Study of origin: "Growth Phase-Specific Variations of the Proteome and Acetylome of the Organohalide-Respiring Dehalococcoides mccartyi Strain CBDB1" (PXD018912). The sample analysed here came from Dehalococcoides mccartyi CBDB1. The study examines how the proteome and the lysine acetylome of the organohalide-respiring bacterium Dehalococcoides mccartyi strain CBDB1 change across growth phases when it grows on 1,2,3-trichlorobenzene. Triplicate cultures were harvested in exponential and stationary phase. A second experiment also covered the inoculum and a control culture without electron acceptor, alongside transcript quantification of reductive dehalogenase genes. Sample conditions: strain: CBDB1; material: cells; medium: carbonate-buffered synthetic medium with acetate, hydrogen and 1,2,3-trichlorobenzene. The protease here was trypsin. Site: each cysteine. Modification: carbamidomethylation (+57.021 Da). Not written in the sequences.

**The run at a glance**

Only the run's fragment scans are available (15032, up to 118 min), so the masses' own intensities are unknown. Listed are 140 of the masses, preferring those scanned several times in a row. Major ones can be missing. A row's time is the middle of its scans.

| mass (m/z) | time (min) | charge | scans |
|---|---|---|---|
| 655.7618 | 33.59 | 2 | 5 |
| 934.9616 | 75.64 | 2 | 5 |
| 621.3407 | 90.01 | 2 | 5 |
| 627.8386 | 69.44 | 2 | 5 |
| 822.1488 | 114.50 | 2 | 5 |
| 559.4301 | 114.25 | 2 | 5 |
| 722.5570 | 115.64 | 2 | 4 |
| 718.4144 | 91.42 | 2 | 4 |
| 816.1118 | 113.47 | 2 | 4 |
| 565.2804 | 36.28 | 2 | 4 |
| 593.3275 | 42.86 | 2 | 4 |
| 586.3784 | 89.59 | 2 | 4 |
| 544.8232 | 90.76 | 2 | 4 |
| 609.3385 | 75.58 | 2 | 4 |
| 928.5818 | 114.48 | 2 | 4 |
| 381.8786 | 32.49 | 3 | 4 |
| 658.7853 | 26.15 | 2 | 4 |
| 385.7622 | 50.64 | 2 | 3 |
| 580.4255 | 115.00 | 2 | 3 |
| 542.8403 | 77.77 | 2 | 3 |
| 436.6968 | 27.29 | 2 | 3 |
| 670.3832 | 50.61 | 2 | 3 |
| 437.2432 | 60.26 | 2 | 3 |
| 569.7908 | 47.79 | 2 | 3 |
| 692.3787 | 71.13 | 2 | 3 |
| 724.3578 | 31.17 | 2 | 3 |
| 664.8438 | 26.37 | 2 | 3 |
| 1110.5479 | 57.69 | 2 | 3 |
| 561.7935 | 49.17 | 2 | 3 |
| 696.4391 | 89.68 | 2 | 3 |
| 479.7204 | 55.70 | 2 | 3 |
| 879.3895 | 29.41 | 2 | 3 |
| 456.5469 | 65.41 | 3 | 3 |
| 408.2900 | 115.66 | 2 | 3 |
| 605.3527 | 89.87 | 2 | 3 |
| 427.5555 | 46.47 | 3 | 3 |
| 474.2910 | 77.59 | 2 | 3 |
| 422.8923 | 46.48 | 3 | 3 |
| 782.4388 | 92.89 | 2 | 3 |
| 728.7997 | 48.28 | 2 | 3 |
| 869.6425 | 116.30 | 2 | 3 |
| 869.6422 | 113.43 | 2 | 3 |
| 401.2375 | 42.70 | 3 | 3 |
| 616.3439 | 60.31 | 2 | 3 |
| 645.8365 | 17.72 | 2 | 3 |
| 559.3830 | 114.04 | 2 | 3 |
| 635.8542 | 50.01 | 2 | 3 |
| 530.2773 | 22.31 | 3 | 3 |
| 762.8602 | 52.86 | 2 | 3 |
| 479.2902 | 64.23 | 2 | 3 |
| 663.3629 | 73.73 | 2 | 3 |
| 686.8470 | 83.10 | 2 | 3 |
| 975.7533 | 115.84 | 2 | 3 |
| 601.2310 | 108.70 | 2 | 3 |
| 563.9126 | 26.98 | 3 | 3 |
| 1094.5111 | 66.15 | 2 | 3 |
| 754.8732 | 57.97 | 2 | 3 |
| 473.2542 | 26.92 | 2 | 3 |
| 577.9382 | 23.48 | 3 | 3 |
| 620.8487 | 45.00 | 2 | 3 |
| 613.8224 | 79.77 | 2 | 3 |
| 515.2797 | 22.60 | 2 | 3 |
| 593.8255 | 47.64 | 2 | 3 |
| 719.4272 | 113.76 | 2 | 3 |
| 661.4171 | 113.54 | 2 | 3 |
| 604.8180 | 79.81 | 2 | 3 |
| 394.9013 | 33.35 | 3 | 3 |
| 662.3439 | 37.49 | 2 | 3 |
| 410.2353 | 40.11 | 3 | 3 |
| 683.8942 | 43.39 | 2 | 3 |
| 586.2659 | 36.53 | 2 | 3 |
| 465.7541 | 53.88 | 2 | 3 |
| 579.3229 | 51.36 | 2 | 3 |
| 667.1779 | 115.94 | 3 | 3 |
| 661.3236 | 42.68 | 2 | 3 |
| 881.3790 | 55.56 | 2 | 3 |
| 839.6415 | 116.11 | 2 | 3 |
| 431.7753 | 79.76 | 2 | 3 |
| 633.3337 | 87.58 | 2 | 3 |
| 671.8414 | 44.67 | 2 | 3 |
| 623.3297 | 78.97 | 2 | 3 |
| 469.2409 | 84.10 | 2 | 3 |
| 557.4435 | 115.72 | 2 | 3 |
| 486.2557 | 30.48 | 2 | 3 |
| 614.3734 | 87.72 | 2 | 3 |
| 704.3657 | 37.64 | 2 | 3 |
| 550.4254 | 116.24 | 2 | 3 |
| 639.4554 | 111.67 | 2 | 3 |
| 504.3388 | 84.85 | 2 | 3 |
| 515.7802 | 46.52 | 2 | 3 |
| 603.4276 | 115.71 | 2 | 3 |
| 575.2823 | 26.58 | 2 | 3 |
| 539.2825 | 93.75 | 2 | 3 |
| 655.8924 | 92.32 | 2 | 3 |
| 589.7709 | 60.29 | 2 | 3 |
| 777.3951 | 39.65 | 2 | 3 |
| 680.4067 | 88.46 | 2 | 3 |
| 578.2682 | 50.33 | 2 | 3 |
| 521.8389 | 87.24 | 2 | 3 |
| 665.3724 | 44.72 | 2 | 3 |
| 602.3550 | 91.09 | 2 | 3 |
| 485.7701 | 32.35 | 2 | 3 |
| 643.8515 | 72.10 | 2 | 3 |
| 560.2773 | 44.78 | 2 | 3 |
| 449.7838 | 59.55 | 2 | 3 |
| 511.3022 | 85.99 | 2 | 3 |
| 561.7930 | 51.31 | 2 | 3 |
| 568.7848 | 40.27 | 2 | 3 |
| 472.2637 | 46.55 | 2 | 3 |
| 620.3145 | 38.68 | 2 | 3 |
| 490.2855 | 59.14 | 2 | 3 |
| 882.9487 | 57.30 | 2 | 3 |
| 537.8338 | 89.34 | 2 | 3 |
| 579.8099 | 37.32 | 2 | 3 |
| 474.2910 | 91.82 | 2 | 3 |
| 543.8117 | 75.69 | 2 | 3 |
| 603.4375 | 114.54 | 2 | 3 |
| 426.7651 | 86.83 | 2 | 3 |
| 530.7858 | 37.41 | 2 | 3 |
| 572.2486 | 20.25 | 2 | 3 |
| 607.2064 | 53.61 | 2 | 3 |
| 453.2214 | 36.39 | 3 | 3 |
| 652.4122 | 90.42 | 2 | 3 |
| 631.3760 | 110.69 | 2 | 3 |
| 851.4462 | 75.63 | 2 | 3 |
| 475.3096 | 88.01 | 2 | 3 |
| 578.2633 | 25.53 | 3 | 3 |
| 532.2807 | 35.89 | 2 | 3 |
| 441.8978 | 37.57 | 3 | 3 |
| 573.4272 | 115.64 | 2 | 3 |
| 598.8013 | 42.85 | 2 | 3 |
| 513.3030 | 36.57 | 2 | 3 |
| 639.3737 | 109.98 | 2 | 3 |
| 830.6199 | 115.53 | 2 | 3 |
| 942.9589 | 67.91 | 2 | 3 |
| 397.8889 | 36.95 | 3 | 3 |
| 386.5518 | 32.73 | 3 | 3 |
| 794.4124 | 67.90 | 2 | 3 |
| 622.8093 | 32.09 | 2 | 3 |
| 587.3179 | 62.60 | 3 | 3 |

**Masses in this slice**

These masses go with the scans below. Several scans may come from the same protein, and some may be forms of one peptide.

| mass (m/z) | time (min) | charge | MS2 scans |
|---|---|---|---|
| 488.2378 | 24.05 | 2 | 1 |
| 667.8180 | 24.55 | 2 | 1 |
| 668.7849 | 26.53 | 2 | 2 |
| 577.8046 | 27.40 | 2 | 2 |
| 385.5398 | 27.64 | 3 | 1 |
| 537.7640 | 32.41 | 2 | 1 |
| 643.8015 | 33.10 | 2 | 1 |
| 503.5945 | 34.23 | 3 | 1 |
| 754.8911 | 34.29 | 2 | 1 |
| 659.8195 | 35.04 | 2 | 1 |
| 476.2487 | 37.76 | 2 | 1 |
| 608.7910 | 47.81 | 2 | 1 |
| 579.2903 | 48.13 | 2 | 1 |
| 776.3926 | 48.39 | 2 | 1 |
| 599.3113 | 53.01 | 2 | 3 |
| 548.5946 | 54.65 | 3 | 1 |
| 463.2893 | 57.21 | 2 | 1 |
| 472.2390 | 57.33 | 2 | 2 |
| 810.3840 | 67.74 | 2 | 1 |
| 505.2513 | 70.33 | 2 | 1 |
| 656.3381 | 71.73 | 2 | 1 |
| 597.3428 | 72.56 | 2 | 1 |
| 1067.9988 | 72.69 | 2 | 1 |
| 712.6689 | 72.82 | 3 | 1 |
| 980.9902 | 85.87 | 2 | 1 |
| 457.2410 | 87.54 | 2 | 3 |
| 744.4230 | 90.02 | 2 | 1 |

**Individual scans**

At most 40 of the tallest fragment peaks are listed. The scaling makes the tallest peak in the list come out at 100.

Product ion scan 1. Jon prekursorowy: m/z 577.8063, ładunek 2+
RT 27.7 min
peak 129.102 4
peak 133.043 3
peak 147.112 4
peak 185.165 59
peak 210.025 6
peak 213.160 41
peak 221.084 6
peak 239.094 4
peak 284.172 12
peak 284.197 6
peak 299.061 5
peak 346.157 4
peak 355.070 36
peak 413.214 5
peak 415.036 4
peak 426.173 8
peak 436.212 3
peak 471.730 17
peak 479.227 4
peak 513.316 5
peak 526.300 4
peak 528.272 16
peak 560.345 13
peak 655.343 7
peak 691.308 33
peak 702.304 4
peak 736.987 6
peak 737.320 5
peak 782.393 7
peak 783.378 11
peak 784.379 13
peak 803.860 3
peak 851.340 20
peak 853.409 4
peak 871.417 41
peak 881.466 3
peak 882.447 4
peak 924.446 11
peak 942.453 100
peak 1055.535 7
Ions assigned:
147.112 → y(1)
284.172 → y(2)
413.214 → y(3)
526.300 → y(4)
655.343 → y(5)
784.379 → y(6)
871.417 → y(7)
436.212 → y(7)++
942.453 → y(8)
471.730 → y(8)++
1055.535 → y(9)
528.272 → y(9)++
213.160 → b(2)
284.197 → b(3)
129.102 → y(1)-H2O
853.409 → y(7)-H2O
924.446 → y(8)-H2O
185.165 → a(2)
Ranked matches: {"VLASEELEHK": "confident"}
Protein: Rubrerythrin diiron-binding domain-containing protein (cbdbA863, A0A916KMG8)

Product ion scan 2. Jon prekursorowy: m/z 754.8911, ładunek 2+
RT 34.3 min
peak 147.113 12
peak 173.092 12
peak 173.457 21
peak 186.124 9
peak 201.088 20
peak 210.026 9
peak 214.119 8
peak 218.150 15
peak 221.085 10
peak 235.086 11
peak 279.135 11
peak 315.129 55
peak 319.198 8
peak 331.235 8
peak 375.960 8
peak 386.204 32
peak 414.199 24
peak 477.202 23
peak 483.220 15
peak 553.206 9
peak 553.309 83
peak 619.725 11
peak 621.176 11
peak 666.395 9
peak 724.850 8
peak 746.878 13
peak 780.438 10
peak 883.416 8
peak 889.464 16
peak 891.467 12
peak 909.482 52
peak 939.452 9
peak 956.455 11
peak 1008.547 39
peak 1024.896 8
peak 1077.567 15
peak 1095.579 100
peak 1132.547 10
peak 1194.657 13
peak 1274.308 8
Ions assigned:
147.113 → y(1)
218.150 → y(2)
319.198 → y(3)
553.309 → y(5)
666.395 → y(6)
780.438 → y(7)
909.482 → y(8)
1008.547 → y(9)
1095.579 → y(10)
1194.657 → y(11)
201.088 → b(2)
315.129 → b(3)
414.199 → b(4)
891.467 → y(8)-H2O
1077.567 → y(10)-H2O
483.220 → b(5)-H2O
939.452 → b(9)-NH3
173.092 → a(2)
386.204 → a(4)
186.124 → NV-CO internal
214.119 → NV internal
Ranked matches: {"AENVSVENIPHTAK": "confident"}
Protein: Phosphoglycerate kinase (pgk, A0A916KM93)

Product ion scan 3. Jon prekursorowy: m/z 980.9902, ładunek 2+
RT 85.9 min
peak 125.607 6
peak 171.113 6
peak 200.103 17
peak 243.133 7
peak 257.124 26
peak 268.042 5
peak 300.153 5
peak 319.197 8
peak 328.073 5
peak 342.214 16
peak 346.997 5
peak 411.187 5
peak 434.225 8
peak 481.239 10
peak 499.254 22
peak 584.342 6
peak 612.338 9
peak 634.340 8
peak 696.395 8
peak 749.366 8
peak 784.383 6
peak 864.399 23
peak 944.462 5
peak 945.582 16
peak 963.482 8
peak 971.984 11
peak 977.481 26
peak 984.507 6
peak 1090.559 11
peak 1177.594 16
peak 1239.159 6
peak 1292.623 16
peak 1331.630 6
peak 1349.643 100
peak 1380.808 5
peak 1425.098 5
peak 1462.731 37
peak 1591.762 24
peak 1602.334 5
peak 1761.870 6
Ions assigned:
319.197 → y(3)
434.225 → y(4)
634.340 → y(6)
749.366 → y(7)
864.399 → y(8)
977.481 → y(9)
1090.559 → y(10)
1177.594 → y(11)
1292.623 → y(12)
1349.643 → y(13)
1462.731 → y(14)
1591.762 → y(15)
1761.870 → y(17)
200.103 → b(2)
257.124 → b(3)
499.254 → b(5)
612.338 → b(6)
784.383 → b(8)
984.507 → b(10)
1331.630 → y(13)-H2O
481.239 → b(5)-H2O
584.342 → a(6)
971.984 → precursor-H2O++
171.113 → GL internal
243.133 → LE internal
300.153 → GLE internal
Ranked matches: {"AQGLEIGDSLIDDSLDTAK": "confident"}
Protein: Phosphoglycerate kinase (pgk, A0A916KM93)

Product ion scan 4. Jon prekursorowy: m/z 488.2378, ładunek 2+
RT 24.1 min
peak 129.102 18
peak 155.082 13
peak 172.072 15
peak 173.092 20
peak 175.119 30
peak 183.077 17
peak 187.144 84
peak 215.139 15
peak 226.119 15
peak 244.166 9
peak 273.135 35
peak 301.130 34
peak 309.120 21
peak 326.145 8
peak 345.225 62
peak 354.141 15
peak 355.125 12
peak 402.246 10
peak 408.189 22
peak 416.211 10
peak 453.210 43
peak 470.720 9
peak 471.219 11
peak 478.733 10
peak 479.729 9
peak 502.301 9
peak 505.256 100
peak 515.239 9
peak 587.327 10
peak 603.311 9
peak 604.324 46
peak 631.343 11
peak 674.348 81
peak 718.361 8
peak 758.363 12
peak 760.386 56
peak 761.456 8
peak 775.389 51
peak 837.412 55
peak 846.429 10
Ions assigned:
175.119 → y(1)
345.225 → y(3)
505.256 → y(4)
604.324 → y(5)
718.361 → y(6)
775.389 → y(7)
846.429 → y(8)
471.219 → b(5)
758.363 → y(7)-NH3
183.077 → b(2)-H2O
354.141 → b(4)-H2O
355.125 → b(4)-NH3
453.210 → b(5)-H2O
173.092 → a(2)
479.729 → precursor-NH3++
172.072 → GN internal
Ranked matches: {"EAGNVCGLR": "confident"}
Protein: Acetyltransferase, GNAT family (cbdbA1277, A0A916NVP8)

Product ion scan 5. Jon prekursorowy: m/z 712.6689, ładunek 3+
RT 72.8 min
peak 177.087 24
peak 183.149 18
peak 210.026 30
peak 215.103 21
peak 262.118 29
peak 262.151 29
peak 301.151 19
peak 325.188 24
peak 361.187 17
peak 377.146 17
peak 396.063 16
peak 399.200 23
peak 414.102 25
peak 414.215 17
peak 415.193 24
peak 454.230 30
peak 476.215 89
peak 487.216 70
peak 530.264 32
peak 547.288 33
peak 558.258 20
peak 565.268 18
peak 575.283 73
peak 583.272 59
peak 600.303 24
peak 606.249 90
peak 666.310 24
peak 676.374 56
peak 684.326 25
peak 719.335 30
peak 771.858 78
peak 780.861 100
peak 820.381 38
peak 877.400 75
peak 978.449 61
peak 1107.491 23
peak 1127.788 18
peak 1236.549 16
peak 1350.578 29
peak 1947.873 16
Ions assigned:
262.151 → y(2)
606.249 → y(5)
719.335 → y(6)
820.381 → y(7)
877.400 → y(8)
978.449 → y(9)
1107.491 → y(10)
1350.578 → y(12)
780.861 → y(14)++
215.103 → b(2)
476.215 → b(4)
575.283 → b(5)
771.858 → y(14)-H2O++
558.258 → b(5)-NH3
547.288 → a(5)
262.118 → FN internal
325.188 → PIN internal
361.187 → FNV internal
377.146 → DFN internal
454.230 → PINE internal
583.272 → PINEE internal
Ranked matches: {"VDFNVPINEETGTINDDSR isolated at M+1": "confident"}
Protein: Phosphoglycerate kinase (pgk, A0A916KM93)

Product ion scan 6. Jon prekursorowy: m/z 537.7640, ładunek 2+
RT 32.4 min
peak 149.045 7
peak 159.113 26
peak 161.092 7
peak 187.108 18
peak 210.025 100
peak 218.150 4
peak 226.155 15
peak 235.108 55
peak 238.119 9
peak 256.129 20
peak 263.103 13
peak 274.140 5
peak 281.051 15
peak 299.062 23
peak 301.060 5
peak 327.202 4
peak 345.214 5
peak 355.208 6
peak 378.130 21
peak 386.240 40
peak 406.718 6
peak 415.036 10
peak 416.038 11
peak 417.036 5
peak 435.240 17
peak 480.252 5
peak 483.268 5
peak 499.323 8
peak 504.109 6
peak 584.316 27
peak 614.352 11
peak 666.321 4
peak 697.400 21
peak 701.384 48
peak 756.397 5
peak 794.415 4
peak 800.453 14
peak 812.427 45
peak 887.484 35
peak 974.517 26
Ions assigned:
218.150 → y(2)
355.208 → y(3)
483.268 → y(4)
584.316 → y(5)
697.400 → y(6)
812.427 → y(7)
406.718 → y(7)++
480.252 → y(8)++
263.103 → b(2)
378.130 → b(3)
794.415 → y(7)-H2O
235.108 → a(2)
Ranked matches: {"DFDLTQHAK": "confident"}
Protein: Glycine--tRNA ligase (glyQS, A0A142VAZ9)

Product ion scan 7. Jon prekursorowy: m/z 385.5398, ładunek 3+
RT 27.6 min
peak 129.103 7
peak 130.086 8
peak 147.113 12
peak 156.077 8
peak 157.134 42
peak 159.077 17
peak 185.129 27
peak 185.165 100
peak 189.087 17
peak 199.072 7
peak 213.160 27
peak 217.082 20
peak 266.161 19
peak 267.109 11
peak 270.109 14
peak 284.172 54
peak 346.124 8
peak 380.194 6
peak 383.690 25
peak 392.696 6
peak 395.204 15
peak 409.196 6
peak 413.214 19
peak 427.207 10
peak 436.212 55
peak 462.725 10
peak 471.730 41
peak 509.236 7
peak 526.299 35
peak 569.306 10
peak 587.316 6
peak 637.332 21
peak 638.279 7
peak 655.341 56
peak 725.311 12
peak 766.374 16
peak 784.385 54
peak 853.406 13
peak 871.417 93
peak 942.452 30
The same neutral mass as scan 1, at another charge and at about the same time. The peaks in common include scan 1's y(3), y(4), y(5), y(6), y(7), y(7)++, y(8) and y(8)++.
Ions assigned:
147.113 → y(1)
284.172 → y(2)
413.214 → y(3)
526.299 → y(4)
655.341 → y(5)
784.385 → y(6)
392.696 → y(6)++
871.417 → y(7)
436.212 → y(7)++
942.452 → y(8)
471.730 → y(8)++
213.160 → b(2)
129.103 → y(1)-H2O
130.086 → y(1)-NH3
266.161 → y(2)-H2O
395.204 → y(3)-H2O
637.332 → y(5)-H2O
766.374 → y(6)-H2O
383.690 → y(6)-H2O++
853.406 → y(7)-H2O
427.207 → y(7)-H2O++
462.725 → y(8)-H2O++
185.165 → a(2)
157.134 → LA-CO internal
159.077 → AS internal
185.129 → LA internal
189.087 → SE-CO internal
199.072 → SE-H2O internal
217.082 → SE internal
267.109 → EH internal
346.124 → SEE internal
380.194 → LEH internal
509.236 → ELEH internal
Ranked matches: {"VLASEELEHK": "confident"}
Protein: Rubrerythrin diiron-binding domain-containing protein (cbdbA863, A0A916KMG8)

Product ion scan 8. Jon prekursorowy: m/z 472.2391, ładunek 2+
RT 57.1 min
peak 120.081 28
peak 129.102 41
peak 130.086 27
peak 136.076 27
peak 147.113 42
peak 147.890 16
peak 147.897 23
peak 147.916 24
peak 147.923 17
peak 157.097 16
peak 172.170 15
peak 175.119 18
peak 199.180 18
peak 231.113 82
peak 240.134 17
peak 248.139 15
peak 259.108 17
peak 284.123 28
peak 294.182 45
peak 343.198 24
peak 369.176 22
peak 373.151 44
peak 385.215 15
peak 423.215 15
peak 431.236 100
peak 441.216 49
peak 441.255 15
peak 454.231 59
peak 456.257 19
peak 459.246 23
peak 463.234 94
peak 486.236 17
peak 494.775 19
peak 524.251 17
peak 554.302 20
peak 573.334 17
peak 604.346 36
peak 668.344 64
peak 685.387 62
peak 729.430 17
Ions assigned:
147.113 → y(1)
294.182 → y(2)
441.216 → y(3)
554.302 → y(4)
668.344 → y(5)
129.102 → y(1)-H2O
130.086 → y(1)-NH3
604.346 → y(5)-CH4SO
259.108 → b(2)-NH3
373.151 → b(3)-NH3
486.236 → b(4)-NH3
248.139 → a(2)
463.234 → precursor-H2O++
120.081 → Imm-F
Ranked matches: {"QFNLM(+15.99)FK": "confident"}
Protein: Glycine--tRNA ligase (glyQS, A0A142VAZ9)

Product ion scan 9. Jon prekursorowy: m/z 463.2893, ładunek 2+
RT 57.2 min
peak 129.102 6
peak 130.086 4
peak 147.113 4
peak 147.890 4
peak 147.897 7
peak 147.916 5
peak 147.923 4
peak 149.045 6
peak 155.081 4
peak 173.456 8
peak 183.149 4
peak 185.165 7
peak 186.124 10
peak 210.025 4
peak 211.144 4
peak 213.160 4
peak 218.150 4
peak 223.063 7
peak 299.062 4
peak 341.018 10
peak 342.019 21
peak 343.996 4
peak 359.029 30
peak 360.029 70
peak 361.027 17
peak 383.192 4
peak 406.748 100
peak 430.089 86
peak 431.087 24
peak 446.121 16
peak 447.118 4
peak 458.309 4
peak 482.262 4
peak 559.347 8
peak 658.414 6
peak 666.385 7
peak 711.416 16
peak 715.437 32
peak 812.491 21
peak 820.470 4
Ions assigned:
147.113 → y(1)
218.150 → y(2)
559.347 → y(5)
658.414 → y(6)
715.437 → y(7)
812.491 → y(8)
406.748 → y(8)++
211.144 → b(2)
129.102 → y(1)-H2O
130.086 → y(1)-NH3
183.149 → a(2)
383.192 → PGVE internal
482.262 → PGVEV internal
Ranked matches: {"LPGVEVLAK": "confident"}
Protein: Phosphoglycerate kinase (pgk, A0A916KM93)

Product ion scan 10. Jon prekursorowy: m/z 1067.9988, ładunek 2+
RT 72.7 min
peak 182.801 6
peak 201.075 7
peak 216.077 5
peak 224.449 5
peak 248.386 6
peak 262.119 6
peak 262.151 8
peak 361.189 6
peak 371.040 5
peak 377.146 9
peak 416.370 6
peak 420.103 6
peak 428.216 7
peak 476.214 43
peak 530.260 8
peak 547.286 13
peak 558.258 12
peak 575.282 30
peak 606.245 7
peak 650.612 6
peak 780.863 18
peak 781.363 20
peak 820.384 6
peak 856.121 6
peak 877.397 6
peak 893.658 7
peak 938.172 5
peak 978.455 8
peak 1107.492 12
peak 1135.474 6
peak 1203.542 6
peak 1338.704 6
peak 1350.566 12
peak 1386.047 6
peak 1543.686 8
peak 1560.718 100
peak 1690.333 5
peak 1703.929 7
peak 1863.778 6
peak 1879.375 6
Ions assigned:
262.151 → y(2)
606.245 → y(5)
820.384 → y(7)
877.397 → y(8)
978.455 → y(9)
1107.492 → y(10)
1350.566 → y(12)
1560.718 → y(14)
780.863 → y(14)++
476.214 → b(4)
575.282 → b(5)
1543.686 → y(14)-NH3
558.258 → b(5)-NH3
547.286 → a(5)
262.119 → FN internal
361.189 → FNV internal
377.146 → DFN internal
781.363 → y(14)++ isotope
Ranked matches: {"VDFNVPINEETGTINDDSR": "confident"}
Protein: Phosphoglycerate kinase (pgk, A0A916KM93)

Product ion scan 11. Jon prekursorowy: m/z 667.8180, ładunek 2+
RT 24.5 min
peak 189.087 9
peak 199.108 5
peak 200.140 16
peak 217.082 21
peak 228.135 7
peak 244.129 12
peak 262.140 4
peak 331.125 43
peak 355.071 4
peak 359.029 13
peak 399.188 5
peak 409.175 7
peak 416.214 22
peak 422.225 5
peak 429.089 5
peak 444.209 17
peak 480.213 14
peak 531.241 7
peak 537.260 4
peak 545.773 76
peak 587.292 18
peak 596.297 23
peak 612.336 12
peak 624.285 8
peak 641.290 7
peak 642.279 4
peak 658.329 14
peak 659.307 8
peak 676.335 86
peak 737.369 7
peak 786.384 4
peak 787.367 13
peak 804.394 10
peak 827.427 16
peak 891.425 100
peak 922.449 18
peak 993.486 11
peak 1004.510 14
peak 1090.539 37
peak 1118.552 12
Ions assigned:
262.140 → y(2)
409.175 → y(3)
480.213 → y(4)
676.335 → y(6)
804.394 → y(7)
891.425 → y(8)
1004.510 → y(9)
1118.552 → y(10)
217.082 → b(2)
331.125 → b(3)
444.209 → b(4)
531.241 → b(5)
659.307 → b(6)
244.129 → y(2)-H2O
612.336 → y(6)-CH4SO
658.329 → y(6)-H2O
786.384 → y(7)-H2O
787.367 → y(7)-NH3
827.427 → y(8)-CH4SO
641.290 → b(6)-H2O
642.279 → b(6)-NH3
189.087 → a(2)
416.214 → a(4)
200.140 → NI-CO internal
228.135 → NI internal
Ranked matches: {"SENISQPVAM(+15.99)DK": "confident"}
Protein: Glycine--tRNA ligase (glyQS, A0A142VAZ9)
Further peaks fit a co-eluting peptide: AATPAGQLSDSSTK (2+, m/z 667.33): y(4) 422.225, y(6) 624.285, y(7) 737.369, y(9) 922.449, y(10) 993.486, y(11) 1090.539

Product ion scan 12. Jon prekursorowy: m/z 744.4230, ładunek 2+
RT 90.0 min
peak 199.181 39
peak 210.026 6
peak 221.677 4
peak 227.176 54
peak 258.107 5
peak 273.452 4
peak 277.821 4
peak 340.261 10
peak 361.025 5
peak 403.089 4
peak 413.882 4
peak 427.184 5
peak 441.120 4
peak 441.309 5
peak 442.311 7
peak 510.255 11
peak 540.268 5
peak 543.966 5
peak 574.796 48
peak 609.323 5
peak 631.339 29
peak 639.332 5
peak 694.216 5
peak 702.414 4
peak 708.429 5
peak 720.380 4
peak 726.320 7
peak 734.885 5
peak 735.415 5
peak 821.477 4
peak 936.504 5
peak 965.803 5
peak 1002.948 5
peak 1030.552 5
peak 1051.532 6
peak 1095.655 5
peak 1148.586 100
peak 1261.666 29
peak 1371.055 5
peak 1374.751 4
Ions assigned:
510.255 → y(4)
609.323 → y(5)
821.477 → y(7)
936.504 → y(8)
1051.532 → y(9)
1148.586 → y(10)
574.796 → y(10)++
1261.666 → y(11)
631.339 → y(11)++
1374.751 → y(12)
227.176 → b(2)
340.261 → b(3)
199.181 → a(2)
735.415 → precursor-H2O++
427.184 → PDDV internal
540.268 → PDDVL internal
639.332 → PDDVLV internal
Ranked matches: {"IILPDDVLVTFDK": "confident"}
Protein: Phosphoglycerate kinase (pgk, A0A916KM93)

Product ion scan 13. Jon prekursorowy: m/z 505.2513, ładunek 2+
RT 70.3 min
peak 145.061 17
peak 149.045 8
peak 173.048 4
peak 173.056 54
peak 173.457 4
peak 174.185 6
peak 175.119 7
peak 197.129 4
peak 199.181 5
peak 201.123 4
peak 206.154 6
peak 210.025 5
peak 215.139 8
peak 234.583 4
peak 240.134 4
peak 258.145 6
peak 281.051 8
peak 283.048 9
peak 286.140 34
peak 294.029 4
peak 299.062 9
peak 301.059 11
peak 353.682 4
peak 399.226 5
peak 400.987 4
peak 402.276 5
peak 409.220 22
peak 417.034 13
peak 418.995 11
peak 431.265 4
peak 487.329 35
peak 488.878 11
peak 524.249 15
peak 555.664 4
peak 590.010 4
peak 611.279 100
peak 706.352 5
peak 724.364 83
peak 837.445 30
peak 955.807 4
Ions assigned:
175.119 → y(1)
409.220 → y(3)
524.249 → y(4)
611.279 → y(5)
724.364 → y(6)
837.445 → y(7)
173.056 → b(1)
286.140 → b(2)
399.226 → b(3)
706.352 → y(6)-H2O
353.682 → y(6)-H2O++
145.061 → a(1)
258.145 → a(2)
201.123 → LS internal
Ranked matches: {"(+43.01)-EILSDYAR": "probable"}
Protein: Glycine--tRNA ligase (glyQS, A0A142VAZ9)

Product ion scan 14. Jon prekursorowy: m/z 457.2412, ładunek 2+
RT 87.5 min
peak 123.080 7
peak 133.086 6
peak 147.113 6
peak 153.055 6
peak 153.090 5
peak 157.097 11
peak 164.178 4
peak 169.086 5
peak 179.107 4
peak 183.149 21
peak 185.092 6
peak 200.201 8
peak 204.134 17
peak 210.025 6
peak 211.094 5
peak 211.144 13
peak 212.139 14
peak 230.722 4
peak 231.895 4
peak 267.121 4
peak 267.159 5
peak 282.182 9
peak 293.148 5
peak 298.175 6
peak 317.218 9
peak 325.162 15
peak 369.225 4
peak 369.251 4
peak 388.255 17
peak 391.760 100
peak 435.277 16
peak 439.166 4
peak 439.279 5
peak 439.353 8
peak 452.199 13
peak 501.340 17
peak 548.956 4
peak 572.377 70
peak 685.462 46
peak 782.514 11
Ions assigned: no assignments
Ranked matches: unknown

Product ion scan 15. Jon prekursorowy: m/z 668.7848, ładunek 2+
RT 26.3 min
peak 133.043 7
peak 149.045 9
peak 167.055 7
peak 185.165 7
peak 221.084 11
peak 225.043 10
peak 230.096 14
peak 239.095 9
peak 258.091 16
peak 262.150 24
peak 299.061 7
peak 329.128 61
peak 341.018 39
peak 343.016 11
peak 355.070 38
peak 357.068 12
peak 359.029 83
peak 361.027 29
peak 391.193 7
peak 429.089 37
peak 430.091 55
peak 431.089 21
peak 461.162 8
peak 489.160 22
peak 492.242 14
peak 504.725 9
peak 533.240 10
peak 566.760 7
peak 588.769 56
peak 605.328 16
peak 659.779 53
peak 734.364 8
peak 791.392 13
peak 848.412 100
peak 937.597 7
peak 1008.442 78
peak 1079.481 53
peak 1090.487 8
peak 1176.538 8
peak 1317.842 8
Ions assigned:
262.150 → y(2)
391.193 → y(3)
492.242 → y(4)
605.328 → y(5)
734.364 → y(6)
791.392 → y(7)
848.412 → y(8)
1008.442 → y(9)
504.725 → y(9)++
1079.481 → y(10)
1176.538 → y(11)
588.769 → y(11)++
258.091 → b(2)
329.128 → b(3)
489.160 → b(4)
133.043 → a(1)
230.096 → a(2)
461.162 → a(4)
659.779 → precursor-H2O++
Ranked matches: {"CPACGGELTESR": "confident"}
Protein: Glycine--tRNA ligase (glyQS, A0A142VAZ9)

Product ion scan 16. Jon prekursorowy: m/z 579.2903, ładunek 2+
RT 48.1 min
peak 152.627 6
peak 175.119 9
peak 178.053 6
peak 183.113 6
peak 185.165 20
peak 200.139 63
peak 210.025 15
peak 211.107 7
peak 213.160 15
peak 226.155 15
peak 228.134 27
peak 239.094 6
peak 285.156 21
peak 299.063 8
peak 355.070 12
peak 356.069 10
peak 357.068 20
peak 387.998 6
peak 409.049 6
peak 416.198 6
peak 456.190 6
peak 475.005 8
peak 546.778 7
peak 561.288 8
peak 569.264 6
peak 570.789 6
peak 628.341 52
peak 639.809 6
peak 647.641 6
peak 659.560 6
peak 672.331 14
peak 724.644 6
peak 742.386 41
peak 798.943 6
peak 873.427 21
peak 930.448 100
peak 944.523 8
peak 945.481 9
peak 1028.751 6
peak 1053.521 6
Ions assigned:
175.119 → y(1)
628.341 → y(5)
742.386 → y(6)
873.427 → y(7)
930.448 → y(8)
228.134 → b(2)
285.156 → b(3)
416.198 → b(4)
211.107 → b(2)-NH3
200.139 → a(2)
Ranked matches: {"NLGMNPENLR": "confident"}
Protein: Glycine--tRNA ligase (glyQS, A0A142VAZ9)

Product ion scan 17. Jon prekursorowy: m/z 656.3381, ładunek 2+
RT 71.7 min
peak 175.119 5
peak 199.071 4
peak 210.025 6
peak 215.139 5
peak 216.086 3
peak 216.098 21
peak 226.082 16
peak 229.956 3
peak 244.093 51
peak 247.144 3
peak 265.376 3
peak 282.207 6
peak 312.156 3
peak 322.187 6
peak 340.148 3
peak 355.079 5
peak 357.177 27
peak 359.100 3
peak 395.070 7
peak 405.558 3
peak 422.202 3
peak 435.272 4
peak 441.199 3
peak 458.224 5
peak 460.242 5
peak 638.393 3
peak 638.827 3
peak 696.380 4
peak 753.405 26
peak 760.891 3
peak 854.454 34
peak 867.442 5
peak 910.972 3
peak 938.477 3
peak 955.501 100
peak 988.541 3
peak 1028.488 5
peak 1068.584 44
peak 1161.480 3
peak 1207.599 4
Ions assigned:
175.119 → y(1)
322.187 → y(2)
435.272 → y(3)
696.380 → y(5)
753.405 → y(6)
854.454 → y(7)
955.501 → y(8)
1068.584 → y(9)
244.093 → b(2)
357.177 → b(3)
458.224 → b(4)
938.477 → y(8)-NH3
226.082 → b(2)-H2O
340.148 → b(3)-NH3
441.199 → b(4)-NH3
216.098 → a(2)
215.139 → IT internal
Ranked matches: {"NEITTGNFIFR": "confident"}
Protein: Glycine--tRNA ligase (glyQS, A0A142VAZ9)

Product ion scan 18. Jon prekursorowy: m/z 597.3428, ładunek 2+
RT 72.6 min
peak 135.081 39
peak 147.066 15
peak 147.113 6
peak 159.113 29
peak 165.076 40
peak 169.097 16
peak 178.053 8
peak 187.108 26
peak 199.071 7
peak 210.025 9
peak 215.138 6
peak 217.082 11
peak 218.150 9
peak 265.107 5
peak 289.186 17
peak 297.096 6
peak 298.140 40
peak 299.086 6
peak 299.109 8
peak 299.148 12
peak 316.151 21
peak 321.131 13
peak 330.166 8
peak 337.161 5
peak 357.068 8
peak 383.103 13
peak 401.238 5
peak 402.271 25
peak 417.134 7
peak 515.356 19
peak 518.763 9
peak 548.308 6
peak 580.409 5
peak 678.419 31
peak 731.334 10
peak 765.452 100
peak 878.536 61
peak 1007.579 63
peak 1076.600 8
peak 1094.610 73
Ions assigned:
147.113 → y(1)
218.150 → y(2)
289.186 → y(3)
402.271 → y(4)
515.356 → y(5)
678.419 → y(6)
765.452 → y(7)
878.536 → y(8)
1007.579 → y(9)
1094.610 → y(10)
187.108 → b(2)
316.151 → b(3)
1076.600 → y(10)-H2O
169.097 → b(2)-H2O
298.140 → b(3)-H2O
159.113 → a(2)
199.071 → SE-H2O internal
217.082 → SE internal
330.166 → SEL internal
Ranked matches: {"VSELSYILAAK": "confident"}
Protein: Glycine--tRNA ligase (glyQS, A0A142VAZ9)

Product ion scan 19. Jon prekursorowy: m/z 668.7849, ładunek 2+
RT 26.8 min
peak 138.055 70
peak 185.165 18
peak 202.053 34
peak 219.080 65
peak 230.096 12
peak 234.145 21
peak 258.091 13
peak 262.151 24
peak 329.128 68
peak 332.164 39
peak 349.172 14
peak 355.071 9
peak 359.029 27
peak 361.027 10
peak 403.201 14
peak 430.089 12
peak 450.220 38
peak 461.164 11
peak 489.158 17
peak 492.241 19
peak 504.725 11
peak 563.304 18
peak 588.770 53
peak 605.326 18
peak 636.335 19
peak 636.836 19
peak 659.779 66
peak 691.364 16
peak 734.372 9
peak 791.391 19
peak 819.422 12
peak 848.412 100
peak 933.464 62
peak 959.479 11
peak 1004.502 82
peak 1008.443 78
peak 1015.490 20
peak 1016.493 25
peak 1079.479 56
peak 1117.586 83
Same precursor as scan 15. Recurring here: scan 15's y(5), y(6), y(7), y(8), y(9), y(9)++, y(10) and y(11)++.
Ions assigned:
262.151 → y(2)
492.241 → y(4)
605.326 → y(5)
734.372 → y(6)
791.391 → y(7)
848.412 → y(8)
1008.443 → y(9)
504.725 → y(9)++
1079.479 → y(10)
588.770 → y(11)++
258.091 → b(2)
329.128 → b(3)
489.158 → b(4)
230.096 → a(2)
461.164 → a(4)
659.779 → precursor-H2O++
Ranked matches: {"CPACGGELTESR": "confident"}
Protein: Glycine--tRNA ligase (glyQS, A0A142VAZ9)
Further peaks fit a co-eluting peptide: AM(+15.99)IANQQITDSK (2+, m/z 668.33): b(2) 219.080, y(2) 234.145, b(3) 332.164, y(3) 349.172, b(4) 403.201, y(4) 450.220, y(5) 563.304, y(6) 691.364, y(7) 819.422, y(8) 933.464, y(9) 1004.502, y(10) 1117.586

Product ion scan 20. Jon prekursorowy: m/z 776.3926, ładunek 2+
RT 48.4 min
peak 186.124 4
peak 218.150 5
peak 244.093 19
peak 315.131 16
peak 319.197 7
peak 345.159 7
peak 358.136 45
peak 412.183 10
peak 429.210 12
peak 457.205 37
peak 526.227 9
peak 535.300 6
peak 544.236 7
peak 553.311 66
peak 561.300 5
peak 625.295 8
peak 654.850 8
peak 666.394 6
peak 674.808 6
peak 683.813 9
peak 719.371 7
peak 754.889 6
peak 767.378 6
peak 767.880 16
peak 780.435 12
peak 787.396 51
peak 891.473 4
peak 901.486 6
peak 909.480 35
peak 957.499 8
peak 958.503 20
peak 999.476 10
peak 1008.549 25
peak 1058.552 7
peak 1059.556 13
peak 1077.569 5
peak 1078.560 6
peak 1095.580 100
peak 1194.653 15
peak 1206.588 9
Relative to scan 2, the neutral mass is about 43.00 Da heavier. The peaks in common include that scan's y(3), y(5), y(6), y(7), y(8), y(9), y(10) and y(11). Shifted by that mass: scan 2's b(2) to 244.093, b(3) to 358.136, b(4) to 457.205.
Ions assigned:
218.150 → y(2)
319.197 → y(3)
553.311 → y(5)
666.394 → y(6)
780.435 → y(7)
909.480 → y(8)
1008.549 → y(9)
1095.580 → y(10)
1194.653 → y(11)
654.850 → y(12)++
719.371 → y(13)++
244.093 → b(2)
358.136 → b(3)
457.205 → b(4)
544.236 → b(5)
999.476 → b(9)
535.300 → y(5)-H2O
891.473 → y(8)-H2O
1077.569 → y(10)-H2O
1078.560 → y(10)-NH3
526.227 → b(5)-H2O
625.295 → b(6)-H2O
429.210 → a(4)
767.880 → precursor-NH3++
Ranked matches: {"(+43.01)-AENVSVENIPHTAK": "probable"}
Protein: Phosphoglycerate kinase (pgk, A0A916KM93)

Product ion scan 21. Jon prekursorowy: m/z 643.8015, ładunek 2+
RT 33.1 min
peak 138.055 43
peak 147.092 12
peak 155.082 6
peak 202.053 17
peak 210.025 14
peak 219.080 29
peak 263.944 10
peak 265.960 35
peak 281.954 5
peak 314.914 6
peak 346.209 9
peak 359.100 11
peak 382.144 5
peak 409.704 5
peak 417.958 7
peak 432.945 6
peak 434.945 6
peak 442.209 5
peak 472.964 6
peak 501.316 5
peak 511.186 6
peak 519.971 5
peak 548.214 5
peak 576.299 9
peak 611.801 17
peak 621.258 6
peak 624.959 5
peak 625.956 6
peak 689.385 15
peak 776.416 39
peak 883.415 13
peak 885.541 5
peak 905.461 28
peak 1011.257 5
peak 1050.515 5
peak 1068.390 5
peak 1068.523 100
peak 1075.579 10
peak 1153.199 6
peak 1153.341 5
Ions assigned:
346.209 → y(3)
576.299 → y(5)
689.385 → y(6)
776.416 → y(7)
905.461 → y(8)
1068.523 → y(9)
219.080 → b(2)
382.144 → b(3)
511.186 → b(4)
1050.515 → y(9)-H2O
155.082 → b(2)-CH4SO
611.801 → precursor-CH4SO++
Ranked matches: {"AM(+15.99)YESLTEQAK": "confident"}
Protein: Acetyltransferase, GNAT family (cbdbA1277, A0A916NVP8)

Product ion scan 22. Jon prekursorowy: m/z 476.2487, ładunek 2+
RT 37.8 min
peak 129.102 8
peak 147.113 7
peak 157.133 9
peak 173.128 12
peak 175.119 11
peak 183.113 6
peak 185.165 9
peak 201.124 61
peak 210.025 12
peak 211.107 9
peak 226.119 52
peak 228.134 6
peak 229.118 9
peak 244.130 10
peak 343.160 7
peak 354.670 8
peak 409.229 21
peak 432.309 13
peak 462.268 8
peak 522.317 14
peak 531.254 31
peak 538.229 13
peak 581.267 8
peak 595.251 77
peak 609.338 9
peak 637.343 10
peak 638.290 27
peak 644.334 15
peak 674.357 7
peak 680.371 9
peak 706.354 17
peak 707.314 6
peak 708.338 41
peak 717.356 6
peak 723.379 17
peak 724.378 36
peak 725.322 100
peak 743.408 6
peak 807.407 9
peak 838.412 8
Ions assigned:
147.113 → y(1)
462.268 → y(4)
609.338 → y(5)
723.379 → y(6)
229.118 → b(2)
343.160 → b(3)
129.102 → y(1)-H2O
706.354 → y(6)-NH3
211.107 → b(2)-H2O
201.124 → a(2)
Ranked matches: {"DLNFSGK(+43.01)K": "likely"}
Protein: Phosphoglycerate kinase (pgk, A0A916KM93), if the peptide is right

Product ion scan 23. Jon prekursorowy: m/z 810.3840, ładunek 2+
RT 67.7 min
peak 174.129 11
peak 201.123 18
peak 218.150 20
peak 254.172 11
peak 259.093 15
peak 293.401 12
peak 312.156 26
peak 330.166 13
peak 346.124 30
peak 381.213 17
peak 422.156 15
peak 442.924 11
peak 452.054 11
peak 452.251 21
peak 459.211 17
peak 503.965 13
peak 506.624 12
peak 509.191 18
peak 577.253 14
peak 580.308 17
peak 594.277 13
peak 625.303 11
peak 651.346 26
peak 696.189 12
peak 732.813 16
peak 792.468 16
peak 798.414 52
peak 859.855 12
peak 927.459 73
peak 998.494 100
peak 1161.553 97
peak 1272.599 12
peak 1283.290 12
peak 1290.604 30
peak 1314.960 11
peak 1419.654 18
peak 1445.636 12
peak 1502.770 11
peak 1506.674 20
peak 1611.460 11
Ions assigned:
218.150 → y(2)
381.213 → y(3)
452.251 → y(4)
580.308 → y(5)
651.346 → y(6)
798.414 → y(7)
927.459 → y(8)
998.494 → y(9)
1161.553 → y(10)
1290.604 → y(11)
1419.654 → y(12)
1506.674 → y(13)
201.123 → b(2)
330.166 → b(3)
459.211 → b(4)
1272.599 → y(11)-H2O
312.156 → b(3)-H2O
259.093 → EE internal
346.124 → SEE internal
422.156 → EEY internal
509.191 → SEEY internal
Ranked matches: {"ISEEYAEFAQAYAK": "confident"}
Protein: Uncharacterized protein (cbdbA1167, A0A916KMV5)

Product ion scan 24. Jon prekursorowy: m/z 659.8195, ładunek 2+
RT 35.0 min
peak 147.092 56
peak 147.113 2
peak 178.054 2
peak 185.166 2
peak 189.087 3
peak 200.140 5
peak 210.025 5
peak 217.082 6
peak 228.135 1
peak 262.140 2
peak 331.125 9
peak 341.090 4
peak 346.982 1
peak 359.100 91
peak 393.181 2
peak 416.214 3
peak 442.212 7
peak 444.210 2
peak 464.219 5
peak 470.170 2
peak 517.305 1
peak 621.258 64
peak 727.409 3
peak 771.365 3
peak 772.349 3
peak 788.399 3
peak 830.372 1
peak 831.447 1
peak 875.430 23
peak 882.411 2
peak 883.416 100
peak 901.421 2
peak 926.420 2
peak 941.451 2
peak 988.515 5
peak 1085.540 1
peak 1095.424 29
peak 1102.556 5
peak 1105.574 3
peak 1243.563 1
Relative to scan 11, this peptide measures about 16.00 Da lighter. The peaks in common include scan 11's b(2), b(3), b(4) and y(2). Moved by the same mass: that scan's y(3) to 393.181, y(4) to 464.219, y(7) to 788.399, y(8) to 875.430, y(9) to 988.515.
Ions assigned:
147.113 → y(1)
262.140 → y(2)
393.181 → y(3)
464.219 → y(4)
788.399 → y(7)
875.430 → y(8)
988.515 → y(9)
1102.556 → y(10)
217.082 → b(2)
331.125 → b(3)
444.210 → b(4)
771.365 → y(7)-NH3
1085.540 → y(10)-NH3
189.087 → a(2)
416.214 → a(4)
Ranked matches: {"SENISQPVAMDK": "confident"}
Protein: Glycine--tRNA ligase (glyQS, A0A142VAZ9)

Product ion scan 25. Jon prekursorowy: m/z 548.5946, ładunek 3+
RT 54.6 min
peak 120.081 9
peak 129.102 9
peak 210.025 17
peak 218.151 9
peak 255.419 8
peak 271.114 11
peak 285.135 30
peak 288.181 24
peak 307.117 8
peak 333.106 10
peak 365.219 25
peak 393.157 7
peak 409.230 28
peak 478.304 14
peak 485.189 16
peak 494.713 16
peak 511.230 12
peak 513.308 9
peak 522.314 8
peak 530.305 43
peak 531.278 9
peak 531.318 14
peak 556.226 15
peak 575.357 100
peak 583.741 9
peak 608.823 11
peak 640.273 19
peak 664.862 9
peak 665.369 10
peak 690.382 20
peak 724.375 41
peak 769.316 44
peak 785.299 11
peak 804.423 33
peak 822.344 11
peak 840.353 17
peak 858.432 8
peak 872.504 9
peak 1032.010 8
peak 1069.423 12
Ions assigned:
218.151 → y(2)
365.219 → y(3)
478.304 → y(4)
575.357 → y(5)
288.181 → y(5)++
690.382 → y(6)
804.423 → y(7)
285.135 → b(2)
511.230 → b(4)
640.273 → b(5)
769.316 → b(6)
840.353 → b(7)
1069.423 → b(9)
583.741 → b(10)++
129.102 → y(1)-H2O
858.432 → y(8)-NH3
822.344 → b(7)-H2O
485.189 → PEEE internal
556.226 → PEEEA internal
120.081 → Imm-F
Ranked matches: {"FHPEEEANDPIFAK": "confident"}
Protein: Phosphoglycerate kinase (pgk, A0A916KM93)

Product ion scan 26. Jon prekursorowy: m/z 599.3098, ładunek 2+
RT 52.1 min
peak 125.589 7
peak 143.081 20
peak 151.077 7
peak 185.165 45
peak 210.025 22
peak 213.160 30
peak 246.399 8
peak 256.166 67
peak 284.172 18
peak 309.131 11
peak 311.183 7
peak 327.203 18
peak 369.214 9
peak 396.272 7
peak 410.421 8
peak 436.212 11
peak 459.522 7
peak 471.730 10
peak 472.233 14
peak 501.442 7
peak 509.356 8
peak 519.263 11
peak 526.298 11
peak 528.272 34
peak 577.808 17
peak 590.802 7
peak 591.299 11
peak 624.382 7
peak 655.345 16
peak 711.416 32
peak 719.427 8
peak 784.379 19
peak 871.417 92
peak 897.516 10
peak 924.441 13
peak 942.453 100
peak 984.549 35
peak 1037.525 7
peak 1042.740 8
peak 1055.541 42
Against scan 1, the neutral mass is about 43.01 Da heavier. The peaks in common include scan 1's y(5), y(6), y(7), y(7)++, y(8), y(8)++, y(9) and y(9)++. Moved by the same mass: scan 1's b(2) to 256.166, b(3) to 327.203.
Ions assigned:
284.172 → y(2)
526.298 → y(4)
655.345 → y(5)
784.379 → y(6)
871.417 → y(7)
436.212 → y(7)++
942.453 → y(8)
471.730 → y(8)++
1055.541 → y(9)
528.272 → y(9)++
143.081 → b(1)
256.166 → b(2)
327.203 → b(3)
924.441 → y(8)-H2O
1037.525 → y(9)-H2O
519.263 → y(9)-H2O++
590.802 → precursor-NH3++
591.299 → precursor-NH3++ isotope
Ranked matches: {"(+43.01)-VLASEELEHK": "likely"}
Protein: Rubrerythrin diiron-binding domain-containing protein (cbdbA863, A0A916KMG8), if the peptide is right

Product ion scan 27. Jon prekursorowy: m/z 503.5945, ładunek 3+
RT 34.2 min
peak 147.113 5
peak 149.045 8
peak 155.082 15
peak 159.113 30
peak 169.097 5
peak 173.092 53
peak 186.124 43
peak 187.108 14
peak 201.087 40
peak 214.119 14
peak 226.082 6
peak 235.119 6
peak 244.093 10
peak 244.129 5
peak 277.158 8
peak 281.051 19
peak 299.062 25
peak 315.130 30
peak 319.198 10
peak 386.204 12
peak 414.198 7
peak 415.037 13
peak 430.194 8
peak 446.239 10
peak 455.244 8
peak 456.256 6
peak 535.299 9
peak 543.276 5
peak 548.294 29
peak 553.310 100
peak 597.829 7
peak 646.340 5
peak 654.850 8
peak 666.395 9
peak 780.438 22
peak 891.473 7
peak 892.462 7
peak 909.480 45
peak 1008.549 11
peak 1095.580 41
Same neutral mass as scan 2, at another charge and at about the same time. Shared peaks include that scan's y(1), y(3), y(5), y(6), y(7), y(8), y(9) and y(10).
Ions assigned:
147.113 → y(1)
319.198 → y(3)
456.256 → y(4)
553.310 → y(5)
277.158 → y(5)++
666.395 → y(6)
780.438 → y(7)
909.480 → y(8)
455.244 → y(8)++
1008.549 → y(9)
1095.580 → y(10)
548.294 → y(10)++
597.829 → y(11)++
654.850 → y(12)++
201.087 → b(2)
315.130 → b(3)
414.198 → b(4)
535.299 → y(5)-H2O
891.473 → y(8)-H2O
892.462 → y(8)-NH3
446.239 → y(8)-H2O++
646.340 → y(12)-NH3++
173.092 → a(2)
386.204 → a(4)
159.113 → VS-CO internal
169.097 → VS-H2O internal
186.124 → NV-CO internal
187.108 → VS internal
214.119 → NV internal
226.082 → EN-H2O internal
235.119 → PH internal
244.093 → EN internal
430.194 → ENVS internal
Ranked matches: {"AENVSVENIPHTAK": "confident"}
Protein: Phosphoglycerate kinase (pgk, A0A916KM93)

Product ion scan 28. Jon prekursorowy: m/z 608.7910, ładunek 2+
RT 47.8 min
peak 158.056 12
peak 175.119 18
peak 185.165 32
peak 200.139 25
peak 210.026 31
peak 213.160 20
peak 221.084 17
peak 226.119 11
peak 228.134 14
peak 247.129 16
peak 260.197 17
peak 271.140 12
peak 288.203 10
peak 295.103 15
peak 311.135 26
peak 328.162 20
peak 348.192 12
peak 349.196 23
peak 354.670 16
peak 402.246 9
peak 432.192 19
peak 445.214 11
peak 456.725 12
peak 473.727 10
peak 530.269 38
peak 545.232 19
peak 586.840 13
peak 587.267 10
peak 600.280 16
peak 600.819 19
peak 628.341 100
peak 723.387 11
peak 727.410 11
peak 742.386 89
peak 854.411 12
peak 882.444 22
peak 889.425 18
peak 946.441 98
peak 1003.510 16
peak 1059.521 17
Relative to scan 16, the neutral mass is about 59.00 Da heavier. Shared peaks include that scan's y(1), y(5) and y(6).
Ions assigned:
175.119 → y(1)
288.203 → y(2)
402.246 → y(3)
628.341 → y(5)
742.386 → y(6)
889.425 → y(7)
445.214 → y(7)++
946.441 → y(8)
473.727 → y(8)++
1059.521 → y(9)
530.269 → y(9)++
158.056 → b(1)
271.140 → b(2)
328.162 → b(3)
882.444 → y(8)-CH4SO
311.135 → b(3)-NH3
600.280 → precursor-NH3++
200.139 → NL-CO internal
228.134 → NL internal
432.192 → LGM(+15.99)N internal
Ranked matches: {"(+43.01)-NLGM(+15.99)NPENLR": "probable"}
Protein: Glycine--tRNA ligase (glyQS, A0A142VAZ9)

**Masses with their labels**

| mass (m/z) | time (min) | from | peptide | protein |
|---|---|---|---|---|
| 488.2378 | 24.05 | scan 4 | EAGNVCGLR | Acetyltransferase, GNAT family (A0A916NVP8) |
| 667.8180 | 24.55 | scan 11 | SENISQPVAM(+15.99)DK | glyQS |
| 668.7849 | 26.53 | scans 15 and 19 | CPACGGELTESR | glyQS |
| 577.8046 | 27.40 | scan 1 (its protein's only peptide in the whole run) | VLASEELEHK | cbdbA863 (rests on one peptide) |
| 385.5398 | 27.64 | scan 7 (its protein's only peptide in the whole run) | VLASEELEHK | cbdbA863 (rests on one peptide) |
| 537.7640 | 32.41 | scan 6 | DFDLTQHAK | glyQS |
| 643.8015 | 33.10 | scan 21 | AM(+15.99)YESLTEQAK | Acetyltransferase, GNAT family (A0A916NVP8) |
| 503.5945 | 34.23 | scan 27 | AENVSVENIPHTAK | pgk |
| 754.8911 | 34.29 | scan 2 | AENVSVENIPHTAK | pgk |
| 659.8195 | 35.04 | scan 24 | SENISQPVAMDK | glyQS |
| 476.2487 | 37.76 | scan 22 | DLNFSGK(+43.01)K (uncertain) | pgk, if the peptide is right |
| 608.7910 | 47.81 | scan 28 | (+43.01)-NLGM(+15.99)NPENLR | glyQS |
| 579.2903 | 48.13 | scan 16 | NLGMNPENLR | glyQS |
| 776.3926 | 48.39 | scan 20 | (+43.01)-AENVSVENIPHTAK | pgk |
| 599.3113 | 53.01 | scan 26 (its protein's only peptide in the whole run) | (+43.01)-VLASEELEHK (uncertain) | cbdbA863, if the peptide is right (rests on one peptide) |
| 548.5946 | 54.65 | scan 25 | FHPEEEANDPIFAK | pgk |
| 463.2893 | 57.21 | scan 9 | LPGVEVLAK | pgk |
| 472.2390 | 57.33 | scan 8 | QFNLM(+15.99)FK | glyQS |
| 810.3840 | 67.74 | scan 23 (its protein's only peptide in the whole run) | ISEEYAEFAQAYAK | Uncharacterized protein (A0A916KMV5) (rests on one peptide) |
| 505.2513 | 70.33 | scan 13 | (+43.01)-EILSDYAR | glyQS |
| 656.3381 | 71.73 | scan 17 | NEITTGNFIFR | glyQS |
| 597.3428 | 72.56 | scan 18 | VSELSYILAAK | glyQS |
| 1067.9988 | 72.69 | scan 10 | VDFNVPINEETGTINDDSR | pgk |
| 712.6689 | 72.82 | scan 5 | VDFNVPINEETGTINDDSR isolated at M+1 | pgk |
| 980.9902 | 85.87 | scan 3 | AQGLEIGDSLIDDSLDTAK | pgk |
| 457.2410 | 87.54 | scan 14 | unknown | - |
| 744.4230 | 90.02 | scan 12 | IILPDDVLVTFDK | pgk |

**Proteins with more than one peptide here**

- Scans 2, 3, 5, 9, 10, 12, 20, 25 and 27: 6 peptides of Phosphoglycerate kinase (pgk, A0A916KM93). These scans cover residues 20-38, 121-134, 230-248, 261-273, 280-293 and 386-394 of its 397 residues. Scan 22 may belong here too.
- Scans 4 and 21: 2 peptides of Acetyltransferase, GNAT family (cbdbA1277, A0A916NVP8). These scans cover residues 102-121 of its 152 residues.
- Scans 6, 8, 11, 13, 15, 16, 17, 18, 19, 24 and 28: 8 peptides of Glycine--tRNA ligase (glyQS, A0A142VAZ9). These scans cover residues 2-13, 113-131, 182-192, 227-236, 274-282, 355-362 and 425-435 of its 443 residues.